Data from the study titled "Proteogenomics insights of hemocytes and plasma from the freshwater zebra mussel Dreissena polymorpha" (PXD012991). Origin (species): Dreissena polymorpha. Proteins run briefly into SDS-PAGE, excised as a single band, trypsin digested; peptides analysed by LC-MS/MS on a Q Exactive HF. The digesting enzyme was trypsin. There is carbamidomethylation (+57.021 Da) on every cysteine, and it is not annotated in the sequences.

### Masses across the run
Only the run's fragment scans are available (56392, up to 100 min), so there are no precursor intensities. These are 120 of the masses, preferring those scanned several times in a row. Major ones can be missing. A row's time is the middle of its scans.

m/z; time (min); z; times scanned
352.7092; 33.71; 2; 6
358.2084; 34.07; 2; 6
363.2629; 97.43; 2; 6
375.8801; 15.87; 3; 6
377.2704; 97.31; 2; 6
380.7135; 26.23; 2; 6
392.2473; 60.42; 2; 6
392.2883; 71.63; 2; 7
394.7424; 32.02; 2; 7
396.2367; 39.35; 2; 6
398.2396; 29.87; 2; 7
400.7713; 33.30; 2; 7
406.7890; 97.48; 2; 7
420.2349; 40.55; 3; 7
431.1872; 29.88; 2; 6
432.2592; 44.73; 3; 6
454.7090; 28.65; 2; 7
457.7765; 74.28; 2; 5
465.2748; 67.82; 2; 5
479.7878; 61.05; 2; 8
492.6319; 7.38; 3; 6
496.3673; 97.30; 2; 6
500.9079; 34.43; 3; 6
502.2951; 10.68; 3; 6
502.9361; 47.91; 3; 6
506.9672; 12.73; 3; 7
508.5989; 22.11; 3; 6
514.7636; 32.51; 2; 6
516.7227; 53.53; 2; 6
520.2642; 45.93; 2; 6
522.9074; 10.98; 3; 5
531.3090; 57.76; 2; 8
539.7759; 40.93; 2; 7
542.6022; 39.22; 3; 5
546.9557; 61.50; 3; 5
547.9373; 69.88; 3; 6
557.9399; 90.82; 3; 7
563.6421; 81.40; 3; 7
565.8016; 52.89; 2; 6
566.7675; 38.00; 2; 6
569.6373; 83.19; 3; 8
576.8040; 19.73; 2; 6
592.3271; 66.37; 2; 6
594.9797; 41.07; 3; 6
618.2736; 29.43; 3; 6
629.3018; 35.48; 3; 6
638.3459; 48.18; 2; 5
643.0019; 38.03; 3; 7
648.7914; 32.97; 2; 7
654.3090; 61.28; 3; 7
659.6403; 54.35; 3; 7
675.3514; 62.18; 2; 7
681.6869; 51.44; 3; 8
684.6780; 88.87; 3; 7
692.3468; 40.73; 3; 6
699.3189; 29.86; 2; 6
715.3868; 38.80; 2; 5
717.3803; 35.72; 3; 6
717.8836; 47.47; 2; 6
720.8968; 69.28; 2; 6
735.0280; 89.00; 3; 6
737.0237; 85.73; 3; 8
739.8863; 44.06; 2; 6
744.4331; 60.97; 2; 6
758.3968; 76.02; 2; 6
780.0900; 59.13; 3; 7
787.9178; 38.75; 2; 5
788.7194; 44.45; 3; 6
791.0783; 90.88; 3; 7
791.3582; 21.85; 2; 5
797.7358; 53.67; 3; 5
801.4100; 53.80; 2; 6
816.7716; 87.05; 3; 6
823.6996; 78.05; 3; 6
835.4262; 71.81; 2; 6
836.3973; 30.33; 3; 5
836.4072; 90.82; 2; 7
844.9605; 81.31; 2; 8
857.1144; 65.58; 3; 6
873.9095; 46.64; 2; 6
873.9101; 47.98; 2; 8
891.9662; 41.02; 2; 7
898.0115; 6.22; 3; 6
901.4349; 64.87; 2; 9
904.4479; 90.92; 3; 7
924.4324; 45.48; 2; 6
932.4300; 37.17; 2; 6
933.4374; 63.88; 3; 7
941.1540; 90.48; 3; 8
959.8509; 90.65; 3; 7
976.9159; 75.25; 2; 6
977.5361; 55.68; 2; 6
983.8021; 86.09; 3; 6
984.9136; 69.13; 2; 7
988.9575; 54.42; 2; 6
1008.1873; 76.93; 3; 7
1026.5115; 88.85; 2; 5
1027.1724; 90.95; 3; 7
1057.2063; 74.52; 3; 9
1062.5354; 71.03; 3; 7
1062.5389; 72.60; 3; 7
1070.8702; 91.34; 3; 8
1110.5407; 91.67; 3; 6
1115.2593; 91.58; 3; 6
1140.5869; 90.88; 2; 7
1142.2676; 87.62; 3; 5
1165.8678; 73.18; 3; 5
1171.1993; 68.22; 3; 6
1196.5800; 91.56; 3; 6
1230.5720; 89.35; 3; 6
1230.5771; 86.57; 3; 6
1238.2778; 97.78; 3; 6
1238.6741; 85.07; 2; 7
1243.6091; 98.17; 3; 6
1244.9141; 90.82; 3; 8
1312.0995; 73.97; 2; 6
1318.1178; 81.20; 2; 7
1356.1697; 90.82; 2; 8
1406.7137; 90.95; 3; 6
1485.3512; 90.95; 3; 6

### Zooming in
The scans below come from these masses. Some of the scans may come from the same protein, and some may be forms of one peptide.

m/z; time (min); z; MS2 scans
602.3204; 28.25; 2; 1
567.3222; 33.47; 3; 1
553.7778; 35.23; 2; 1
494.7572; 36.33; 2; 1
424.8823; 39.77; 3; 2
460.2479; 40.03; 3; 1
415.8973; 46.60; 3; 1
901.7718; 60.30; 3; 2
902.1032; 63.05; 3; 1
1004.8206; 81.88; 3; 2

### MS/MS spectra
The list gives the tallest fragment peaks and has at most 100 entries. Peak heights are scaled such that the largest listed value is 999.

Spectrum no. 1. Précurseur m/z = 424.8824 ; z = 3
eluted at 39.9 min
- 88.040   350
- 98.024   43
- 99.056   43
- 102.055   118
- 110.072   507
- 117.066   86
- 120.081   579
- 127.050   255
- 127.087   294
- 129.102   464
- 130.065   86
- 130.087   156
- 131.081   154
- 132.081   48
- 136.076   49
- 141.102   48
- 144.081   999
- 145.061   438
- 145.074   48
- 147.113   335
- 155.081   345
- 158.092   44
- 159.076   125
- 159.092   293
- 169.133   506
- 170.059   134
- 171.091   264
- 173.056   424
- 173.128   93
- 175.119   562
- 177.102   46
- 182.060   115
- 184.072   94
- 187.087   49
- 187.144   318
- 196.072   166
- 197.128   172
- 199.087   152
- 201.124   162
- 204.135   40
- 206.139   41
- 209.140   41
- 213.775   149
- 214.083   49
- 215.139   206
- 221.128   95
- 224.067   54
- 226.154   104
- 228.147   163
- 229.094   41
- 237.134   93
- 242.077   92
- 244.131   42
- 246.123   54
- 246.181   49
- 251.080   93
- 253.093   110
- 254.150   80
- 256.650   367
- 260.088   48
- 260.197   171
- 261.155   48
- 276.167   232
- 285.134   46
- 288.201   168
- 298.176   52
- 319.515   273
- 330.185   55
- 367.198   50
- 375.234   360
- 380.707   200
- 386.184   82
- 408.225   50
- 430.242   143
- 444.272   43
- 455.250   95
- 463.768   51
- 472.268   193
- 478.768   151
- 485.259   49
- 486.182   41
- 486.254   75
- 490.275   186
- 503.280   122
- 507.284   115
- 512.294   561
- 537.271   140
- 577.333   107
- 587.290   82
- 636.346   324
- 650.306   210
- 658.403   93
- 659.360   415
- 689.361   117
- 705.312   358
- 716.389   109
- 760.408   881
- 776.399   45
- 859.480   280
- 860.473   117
Peaks accounted for: 175.119 -> y(1) +R; 276.167 -> y(2) +T; 375.234 -> y(3) +V; 512.294 -> y(4) +H; 256.650 -> y(4)^2; 659.360 -> y(5) +F; 330.185 -> y(5)^2; 760.408 -> y(6) +T; 380.707 -> y(6)^2; 859.480 -> y(7) +V; 430.242 -> y(7)^2; 478.768 -> y(8)^2 +P; 507.284 -> y(9)^2 +G; 173.056 -> b(2) +DG; 260.088 -> b(3) +S; 158.092 -> y(1)-NH3; 242.077 -> b(3)-H2O; 88.040 -> a(1); 145.061 -> a(2); 254.150 -> internal GPV; 298.176 -> internal PVT; 386.184 -> internal TFH; 110.072 -> immonium H; 120.081 -> immonium F
Hits:
* DGSGPVTFHVTR (firm, 99%)
Protein: Dipeptidyl peptidase 3 (DPMN_086530, A0A9D4QVA4)

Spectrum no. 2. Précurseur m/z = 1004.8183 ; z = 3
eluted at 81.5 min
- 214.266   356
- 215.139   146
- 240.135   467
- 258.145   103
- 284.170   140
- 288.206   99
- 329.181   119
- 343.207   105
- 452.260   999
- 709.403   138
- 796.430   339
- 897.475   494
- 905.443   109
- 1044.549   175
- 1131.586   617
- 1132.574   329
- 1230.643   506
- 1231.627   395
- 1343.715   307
Peaks accounted for: 284.170 -> y(2) +HK; 452.260 -> y(4) +PA; 709.403 -> y(7) +GSI; 796.430 -> y(8) +S; 897.475 -> y(9) +T; 1044.549 -> y(10) +F; 1131.586 -> y(11) +S; 1230.643 -> y(12) +V; 1343.715 -> y(13) +I; 258.145 -> b(3) +ASV; 329.181 -> b(4) +A; 240.135 -> b(3)-H2O
Hits:
* ASVANETEAQM[Oxidation]LDEYIVSFTSGSIPAHK via the M+1 peak (good, 85%)
Protein: Dipeptidyl peptidase 3 (DPMN_086530, A0A9D4QVA4)

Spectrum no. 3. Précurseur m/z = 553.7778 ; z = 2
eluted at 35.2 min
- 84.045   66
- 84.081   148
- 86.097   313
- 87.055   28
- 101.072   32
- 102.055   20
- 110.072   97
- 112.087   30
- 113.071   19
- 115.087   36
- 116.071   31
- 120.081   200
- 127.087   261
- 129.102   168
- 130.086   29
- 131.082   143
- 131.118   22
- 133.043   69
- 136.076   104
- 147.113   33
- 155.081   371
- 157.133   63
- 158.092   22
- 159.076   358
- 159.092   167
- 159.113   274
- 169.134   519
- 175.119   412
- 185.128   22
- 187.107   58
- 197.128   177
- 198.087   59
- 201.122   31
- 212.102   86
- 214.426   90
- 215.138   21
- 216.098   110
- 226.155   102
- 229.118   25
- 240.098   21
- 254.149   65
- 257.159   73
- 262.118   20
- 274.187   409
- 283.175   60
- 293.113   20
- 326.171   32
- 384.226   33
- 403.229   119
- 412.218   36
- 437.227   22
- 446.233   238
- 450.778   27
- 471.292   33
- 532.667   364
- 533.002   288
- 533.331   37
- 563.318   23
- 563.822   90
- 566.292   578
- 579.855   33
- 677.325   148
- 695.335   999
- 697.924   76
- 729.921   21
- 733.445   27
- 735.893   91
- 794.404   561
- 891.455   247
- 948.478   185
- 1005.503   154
Peaks accounted for: 175.119 -> y(1) +R; 274.187 -> y(2) +V; 403.229 -> y(3) +E; 566.292 -> y(4) +Y; 695.335 -> y(5) +E; 794.404 -> y(6) +V; 891.455 -> y(7) +P; 446.233 -> y(7)^2; 948.478 -> y(8) +G; 1005.503 -> y(9) +G; 159.076 -> b(2) +TG; 216.098 -> b(3) +G; 412.218 -> b(5) +PV; 158.092 -> y(1)-NH3; 257.159 -> y(2)-NH3; 677.325 -> y(5)-H2O; 437.227 -> y(7)-H2O^2; 198.087 -> b(3)-H2O; 131.082 -> a(2); 384.226 -> a(5); 127.087 -> internal GP-CO; 155.081 -> internal GP; 169.134 -> internal PV-CO; 197.128 -> internal PV; 201.122 -> internal VE-CO; 212.102 -> internal GGP; 229.118 -> internal VE; 254.149 -> internal GPV; 293.113 -> internal EY; 326.171 -> internal PVE; 84.045 -> immonium E-H2O; 102.055 -> immonium E; 112.087 -> immonium R-NH3; 136.076 -> immonium Y
Hits:
* TGGPVEYEVR (firm, 99%)
Protein: Dipeptidyl peptidase 3 (DPMN_086530, A0A9D4QVA4)

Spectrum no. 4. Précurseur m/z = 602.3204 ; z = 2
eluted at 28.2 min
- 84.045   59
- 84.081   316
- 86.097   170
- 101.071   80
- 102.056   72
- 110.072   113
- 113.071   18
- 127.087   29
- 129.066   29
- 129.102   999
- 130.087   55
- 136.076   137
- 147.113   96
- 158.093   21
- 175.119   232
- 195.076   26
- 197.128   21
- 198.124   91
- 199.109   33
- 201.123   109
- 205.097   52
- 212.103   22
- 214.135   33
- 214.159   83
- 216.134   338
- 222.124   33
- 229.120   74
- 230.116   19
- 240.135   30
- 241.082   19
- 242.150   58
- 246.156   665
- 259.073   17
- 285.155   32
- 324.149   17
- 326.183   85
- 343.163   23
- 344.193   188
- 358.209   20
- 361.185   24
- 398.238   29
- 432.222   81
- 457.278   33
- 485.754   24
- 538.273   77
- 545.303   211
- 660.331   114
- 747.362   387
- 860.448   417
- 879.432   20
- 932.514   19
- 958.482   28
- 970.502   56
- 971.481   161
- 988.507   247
Peaks accounted for: 175.119 -> y(1) +R; 246.156 -> y(2) +A; 361.185 -> y(3) +D; 432.222 -> y(4) +A; 545.303 -> y(5) +I; 660.331 -> y(6) +D; 747.362 -> y(7) +S; 860.448 -> y(8) +L; 988.507 -> y(9) +Q; 216.134 -> b(2) +SK; 344.193 -> b(3) +Q; 457.278 -> b(4) +L; 958.482 -> b(9); 158.093 -> y(1)-NH3; 970.502 -> y(9)-H2O; 971.481 -> y(9)-NH3; 485.754 -> y(9)-H2O^2; 198.124 -> b(2)-H2O; 199.109 -> b(2)-NH3; 326.183 -> b(3)-H2O; 201.123 -> internal LS; 229.120 -> internal DI; 242.150 -> internal QL; 84.045 -> immonium Q-NH3; 84.081 -> immonium K-NH3; 86.097 -> immonium L/I; 101.071 -> immonium Q
Hits:
* SKQLSDIADAR (firm, 99%)
Protein: Ribosomal protein L19 (DPMN_022613, A0A9D4NQE4)

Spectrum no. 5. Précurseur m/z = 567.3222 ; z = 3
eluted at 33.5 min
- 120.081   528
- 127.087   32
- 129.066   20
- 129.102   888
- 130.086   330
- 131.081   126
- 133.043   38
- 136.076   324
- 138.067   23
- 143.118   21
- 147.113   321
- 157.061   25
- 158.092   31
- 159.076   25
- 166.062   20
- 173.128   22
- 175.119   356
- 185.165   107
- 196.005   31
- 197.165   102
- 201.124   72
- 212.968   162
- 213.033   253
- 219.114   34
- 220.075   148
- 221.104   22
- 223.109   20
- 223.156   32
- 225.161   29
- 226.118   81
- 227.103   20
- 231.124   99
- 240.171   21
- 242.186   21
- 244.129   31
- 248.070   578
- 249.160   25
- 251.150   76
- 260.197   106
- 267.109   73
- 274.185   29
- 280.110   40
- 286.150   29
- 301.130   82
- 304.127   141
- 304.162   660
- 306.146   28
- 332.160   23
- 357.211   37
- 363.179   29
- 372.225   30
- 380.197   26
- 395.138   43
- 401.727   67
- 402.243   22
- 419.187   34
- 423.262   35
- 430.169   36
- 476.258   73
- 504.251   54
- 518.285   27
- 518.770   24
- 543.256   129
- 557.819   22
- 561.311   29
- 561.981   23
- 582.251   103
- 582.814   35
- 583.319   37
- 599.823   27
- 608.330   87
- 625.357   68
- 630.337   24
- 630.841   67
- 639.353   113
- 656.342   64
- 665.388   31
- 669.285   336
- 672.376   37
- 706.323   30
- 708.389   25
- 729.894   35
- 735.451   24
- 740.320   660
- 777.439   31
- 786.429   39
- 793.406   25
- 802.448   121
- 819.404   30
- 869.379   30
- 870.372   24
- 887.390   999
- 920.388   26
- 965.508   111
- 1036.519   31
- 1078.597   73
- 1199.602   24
Peaks accounted for: 147.113 -> y(1) +K; 260.197 -> y(2) +L; 423.262 -> y(3) +Y; 665.388 -> y(5) +EL; 802.448 -> y(6) +H; 401.727 -> y(6)^2; 965.508 -> y(7) +Y; 1078.597 -> y(8) +L; 608.330 -> y(9)^2 +H; 672.376 -> y(10)^2 +K; 729.894 -> y(11)^2 +D; 786.429 -> y(12)^2 +I; 242.186 -> b(2) +KI; 357.211 -> b(3) +D; 735.451 -> b(6) +KHL; 518.285 -> b(8)^2 +YH; 582.814 -> b(9)^2 +E; 639.353 -> b(10)^2 +L; 777.439 -> b(12)^2 +YL; 129.102 -> y(1)-H2O; 130.086 -> y(1)-NH3; 599.823 -> y(9)-NH3^2; 225.161 -> b(2)-NH3; 630.841 -> b(10)-NH3^2; 561.311 -> p-H2O^3; 430.169 -> internal YHE; 543.256 -> internal LYHE; 136.076 -> immonium Y; 583.319 -> b(9)^2 M+1
Hits:
* KIDKHLYHELYLK (firm, 99%)
Protein: Ribosomal protein L19 (DPMN_022613, A0A9D4NQE4)

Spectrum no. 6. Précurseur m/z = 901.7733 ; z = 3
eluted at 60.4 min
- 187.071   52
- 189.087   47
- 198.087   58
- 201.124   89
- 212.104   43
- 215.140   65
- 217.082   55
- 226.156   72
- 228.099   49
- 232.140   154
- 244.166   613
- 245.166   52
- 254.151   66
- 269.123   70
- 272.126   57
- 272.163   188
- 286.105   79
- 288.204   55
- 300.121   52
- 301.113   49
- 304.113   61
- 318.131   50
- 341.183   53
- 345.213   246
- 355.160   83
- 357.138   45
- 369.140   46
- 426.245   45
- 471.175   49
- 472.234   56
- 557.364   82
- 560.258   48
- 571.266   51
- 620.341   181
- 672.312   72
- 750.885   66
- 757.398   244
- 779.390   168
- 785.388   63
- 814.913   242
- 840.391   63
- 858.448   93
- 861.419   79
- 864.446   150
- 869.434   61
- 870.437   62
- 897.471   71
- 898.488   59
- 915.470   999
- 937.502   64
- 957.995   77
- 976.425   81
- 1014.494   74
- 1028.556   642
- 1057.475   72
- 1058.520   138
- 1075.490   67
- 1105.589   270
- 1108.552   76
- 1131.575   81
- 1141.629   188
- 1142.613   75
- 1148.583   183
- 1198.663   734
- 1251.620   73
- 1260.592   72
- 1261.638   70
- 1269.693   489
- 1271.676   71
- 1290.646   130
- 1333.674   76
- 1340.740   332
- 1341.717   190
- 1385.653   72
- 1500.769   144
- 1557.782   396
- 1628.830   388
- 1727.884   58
Peaks accounted for: 244.166 -> y(2) +PK; 345.213 -> y(3) +T; 620.341 -> y(5) +QF; 757.398 -> y(6) +H; 858.448 -> y(7) +T; 915.470 -> y(8) +G; 1028.556 -> y(9) +L; 1141.629 -> y(10) +L; 1198.663 -> y(11) +G; 1269.693 -> y(12) +A; 1340.740 -> y(13) +A; 1500.769 -> y(14) +C; 750.885 -> y(14)^2; 1557.782 -> y(15) +G; 779.390 -> y(15)^2; 1628.830 -> y(16) +A; 814.913 -> y(16)^2; 1727.884 -> y(17) +V; 864.446 -> y(17)^2; 1014.494 -> y(20)^2 +NGE; 1108.552 -> y(22)^2 +TS; 272.163 -> b(3) +LAS; 976.425 -> b(10); 1075.490 -> b(11) +V; 226.156 -> y(2)-H2O; 897.471 -> y(8)-H2O; 254.151 -> b(3)-H2O; 341.183 -> b(4)-H2O; 571.266 -> b(6)-H2O; 1057.475 -> b(11)-H2O; 187.071 -> internal GE; 189.087 -> internal TS; 217.082 -> internal SE; 286.105 -> internal SSE-H2O; 300.121 -> internal SET-H2O; 301.113 -> internal NGE; 304.113 -> internal SSE; 318.131 -> internal SET
Hits:
* LASSETSNGEVAGCAAGLLGTHQFTPK (firm, 99%)
Protein: Dipeptidyl peptidase 3 (DPMN_086530, A0A9D4QVA4)

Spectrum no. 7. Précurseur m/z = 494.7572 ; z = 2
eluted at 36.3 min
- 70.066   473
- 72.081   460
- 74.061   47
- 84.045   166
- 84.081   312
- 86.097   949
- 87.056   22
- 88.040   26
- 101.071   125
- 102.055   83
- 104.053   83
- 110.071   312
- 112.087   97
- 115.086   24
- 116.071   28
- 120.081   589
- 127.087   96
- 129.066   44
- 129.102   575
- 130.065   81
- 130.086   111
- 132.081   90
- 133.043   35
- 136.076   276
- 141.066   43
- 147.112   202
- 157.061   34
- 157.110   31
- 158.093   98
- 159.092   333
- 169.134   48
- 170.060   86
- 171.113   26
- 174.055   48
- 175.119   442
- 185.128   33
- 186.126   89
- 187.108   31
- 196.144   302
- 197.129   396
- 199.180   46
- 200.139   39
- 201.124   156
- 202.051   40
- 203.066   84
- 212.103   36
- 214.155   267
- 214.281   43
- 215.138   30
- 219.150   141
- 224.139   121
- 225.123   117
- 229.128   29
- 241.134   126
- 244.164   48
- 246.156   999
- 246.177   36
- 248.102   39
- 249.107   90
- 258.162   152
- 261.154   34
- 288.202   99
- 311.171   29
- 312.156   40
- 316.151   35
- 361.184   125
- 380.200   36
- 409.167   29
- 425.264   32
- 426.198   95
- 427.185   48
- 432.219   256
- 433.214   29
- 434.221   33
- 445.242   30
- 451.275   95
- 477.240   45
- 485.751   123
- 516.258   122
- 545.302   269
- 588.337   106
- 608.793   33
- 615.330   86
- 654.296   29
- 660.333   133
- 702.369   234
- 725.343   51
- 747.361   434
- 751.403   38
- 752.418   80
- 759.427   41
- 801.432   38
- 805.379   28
Relative to scan 4, this peptide measures about 215.13 Da lighter. The peaks in common include that scan's y(1), y(2), y(3), y(4), y(5), y(6) and y(7).
Peaks accounted for: 175.119 -> y(1) +R; 246.156 -> y(2) +A; 361.184 -> y(3) +D; 432.219 -> y(4) +A; 545.302 -> y(5) +I; 660.333 -> y(6) +D; 747.361 -> y(7) +S; 157.110 -> y(1)-H2O; 158.093 -> y(1)-NH3; 229.128 -> y(2)-NH3; 224.139 -> b(2)-H2O; 225.123 -> b(2)-NH3; 311.171 -> b(3)-H2O; 312.156 -> b(3)-NH3; 426.198 -> b(4)-H2O; 427.185 -> b(4)-NH3; 725.343 -> b(7)-H2O; 101.071 -> a(1); 214.155 -> a(2); 485.751 -> p-H2O^2; 316.151 -> internal LSD; 84.045 -> immonium Q-NH3; 86.097 -> immonium L/I; 88.040 -> immonium D; 112.087 -> immonium R-NH3
Hits:
* QLSDIADAR (firm, 99%)
Protein: Ribosomal protein L19 (DPMN_022613, A0A9D4NQE4)

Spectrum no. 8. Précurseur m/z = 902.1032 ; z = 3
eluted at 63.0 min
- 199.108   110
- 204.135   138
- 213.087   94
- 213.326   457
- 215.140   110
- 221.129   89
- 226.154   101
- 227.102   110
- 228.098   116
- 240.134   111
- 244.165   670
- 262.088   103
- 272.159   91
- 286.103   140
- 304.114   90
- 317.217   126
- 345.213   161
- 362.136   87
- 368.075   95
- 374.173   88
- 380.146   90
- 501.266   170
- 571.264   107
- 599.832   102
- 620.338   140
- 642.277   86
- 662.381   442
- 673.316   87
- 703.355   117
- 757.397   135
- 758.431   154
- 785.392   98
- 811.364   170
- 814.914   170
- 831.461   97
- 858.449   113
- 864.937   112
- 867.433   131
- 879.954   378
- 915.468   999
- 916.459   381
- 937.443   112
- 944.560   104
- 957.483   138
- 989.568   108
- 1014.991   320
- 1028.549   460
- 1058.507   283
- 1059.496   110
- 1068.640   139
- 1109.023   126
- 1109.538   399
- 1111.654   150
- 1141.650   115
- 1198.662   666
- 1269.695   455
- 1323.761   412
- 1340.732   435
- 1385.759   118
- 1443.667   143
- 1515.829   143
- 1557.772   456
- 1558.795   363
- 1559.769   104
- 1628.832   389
Against scan 6, this peptide measures about 0.99 Da heavier. Recurring here: that scan's y(9), y(10), y(11), y(12), y(13), y(15), y(16) and y(16)^2. Shifted by that mass, divided by the ion's charge: that scan's y(20)^2 to 1014.991, y(22)^2 to 1109.023.
Peaks accounted for: 244.165 -> y(2) +PK; 345.213 -> y(3) +T; 620.338 -> y(5) +QF; 757.397 -> y(6) +H; 858.449 -> y(7) +T; 915.468 -> y(8) +G; 1028.549 -> y(9) +L; 1141.650 -> y(10) +L; 1198.662 -> y(11) +G; 599.832 -> y(11)^2; 1269.695 -> y(12) +A; 1340.732 -> y(13) +A; 1557.772 -> y(15) +GC; 1628.832 -> y(16) +A; 814.914 -> y(16)^2; 957.483 -> y(19)^2 +GEV; 1014.991 -> y(20)^2 +N[Deamidated]; 1058.507 -> y(21)^2 +S; 1109.023 -> y(22)^2 +T; 272.159 -> b(3) +LAS; 226.154 -> y(2)-H2O; 571.264 -> b(6)-H2O; 199.108 -> internal TP; 286.103 -> internal SSE-H2O; 304.114 -> internal SSE
Hits:
* LASSETSN[Deamidated]GEVAGCAAGLLGTHQFTPK (firm, 98%)
Protein: Dipeptidyl peptidase 3 (DPMN_086530, A0A9D4QVA4)

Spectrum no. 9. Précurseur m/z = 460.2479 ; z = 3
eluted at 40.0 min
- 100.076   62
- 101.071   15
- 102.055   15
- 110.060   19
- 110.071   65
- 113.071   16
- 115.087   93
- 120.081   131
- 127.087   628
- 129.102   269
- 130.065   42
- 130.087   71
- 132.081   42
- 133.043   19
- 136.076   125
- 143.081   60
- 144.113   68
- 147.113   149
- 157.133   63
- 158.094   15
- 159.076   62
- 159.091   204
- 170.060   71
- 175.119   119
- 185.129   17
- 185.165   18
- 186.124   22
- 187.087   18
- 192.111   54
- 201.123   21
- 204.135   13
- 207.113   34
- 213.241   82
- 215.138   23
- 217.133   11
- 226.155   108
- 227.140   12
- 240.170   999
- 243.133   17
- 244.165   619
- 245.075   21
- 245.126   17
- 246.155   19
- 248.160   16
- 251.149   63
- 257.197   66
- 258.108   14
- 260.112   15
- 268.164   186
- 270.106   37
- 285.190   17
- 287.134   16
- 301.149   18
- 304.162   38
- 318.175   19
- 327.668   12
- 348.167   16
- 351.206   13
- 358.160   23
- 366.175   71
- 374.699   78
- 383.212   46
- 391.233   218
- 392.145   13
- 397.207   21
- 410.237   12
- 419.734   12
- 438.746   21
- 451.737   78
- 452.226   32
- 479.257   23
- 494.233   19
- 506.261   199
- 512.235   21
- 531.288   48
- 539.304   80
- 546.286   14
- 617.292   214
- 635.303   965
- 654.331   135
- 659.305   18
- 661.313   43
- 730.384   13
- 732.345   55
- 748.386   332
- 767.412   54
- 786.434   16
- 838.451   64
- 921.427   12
Peaks accounted for: no assignments
Hits: unassigned

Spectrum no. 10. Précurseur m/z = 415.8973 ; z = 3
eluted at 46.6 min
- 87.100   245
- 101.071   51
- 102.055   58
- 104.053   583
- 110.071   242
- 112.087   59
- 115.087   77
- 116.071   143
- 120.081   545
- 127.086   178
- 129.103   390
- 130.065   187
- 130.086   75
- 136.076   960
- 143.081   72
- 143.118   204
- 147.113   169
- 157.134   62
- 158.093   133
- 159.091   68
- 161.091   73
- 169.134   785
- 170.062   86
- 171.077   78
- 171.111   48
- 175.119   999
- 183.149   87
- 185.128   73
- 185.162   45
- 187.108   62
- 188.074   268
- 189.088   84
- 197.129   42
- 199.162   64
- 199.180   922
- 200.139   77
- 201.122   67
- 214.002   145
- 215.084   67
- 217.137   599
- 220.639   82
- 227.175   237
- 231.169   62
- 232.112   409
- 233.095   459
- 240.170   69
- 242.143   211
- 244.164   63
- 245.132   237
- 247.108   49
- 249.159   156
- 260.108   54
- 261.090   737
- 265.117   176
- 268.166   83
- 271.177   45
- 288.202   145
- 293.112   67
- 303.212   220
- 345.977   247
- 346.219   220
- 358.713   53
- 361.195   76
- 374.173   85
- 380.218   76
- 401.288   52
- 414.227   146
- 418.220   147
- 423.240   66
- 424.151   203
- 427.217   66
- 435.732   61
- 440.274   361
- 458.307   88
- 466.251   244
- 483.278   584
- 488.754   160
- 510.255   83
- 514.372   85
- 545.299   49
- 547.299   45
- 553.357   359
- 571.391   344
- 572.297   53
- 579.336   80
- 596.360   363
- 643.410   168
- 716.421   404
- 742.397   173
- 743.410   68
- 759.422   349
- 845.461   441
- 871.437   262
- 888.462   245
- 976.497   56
Peaks accounted for: no assignments
Hits: not identified

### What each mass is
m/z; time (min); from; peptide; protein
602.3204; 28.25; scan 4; SKQLSDIADAR; Ribosomal protein L19 (A0A9D4NQE4)
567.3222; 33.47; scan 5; KIDKHLYHELYLK; Ribosomal protein L19 (A0A9D4NQE4)
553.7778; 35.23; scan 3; TGGPVEYEVR; Dipeptidyl peptidase 3 (A0A9D4QVA4)
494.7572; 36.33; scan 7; QLSDIADAR; Ribosomal protein L19 (A0A9D4NQE4)
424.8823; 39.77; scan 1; DGSGPVTFHVTR; Dipeptidyl peptidase 3 (A0A9D4QVA4)
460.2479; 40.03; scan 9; unlabelled; -
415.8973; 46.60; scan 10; unlabelled; -
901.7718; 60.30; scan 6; LASSETSNGEVAGCAAGLLGTHQFTPK; Dipeptidyl peptidase 3 (A0A9D4QVA4)
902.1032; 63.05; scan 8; LASSETSN[Deamidated]GEVAGCAAGLLGTHQFTPK; Dipeptidyl peptidase 3 (A0A9D4QVA4)
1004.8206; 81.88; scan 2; ASVANETEAQM[Oxidation]LDEYIVSFTSGSIPAHK via the M+1 peak; Dipeptidyl peptidase 3 (A0A9D4QVA4)

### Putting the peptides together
- Scans 1, 2, 3, 6 and 8: 4 peptides of Dipeptidyl peptidase 3 (DPMN_086530, A0A9D4QVA4). These scans cover residues 226-274 and 293-320 of its 459 residues.
- Scans 4, 5 and 7: 3 peptides of Ribosomal protein L19 (DPMN_022613, A0A9D4NQE4). These scans cover residues 114-126 and 152-162 of its 195 residues.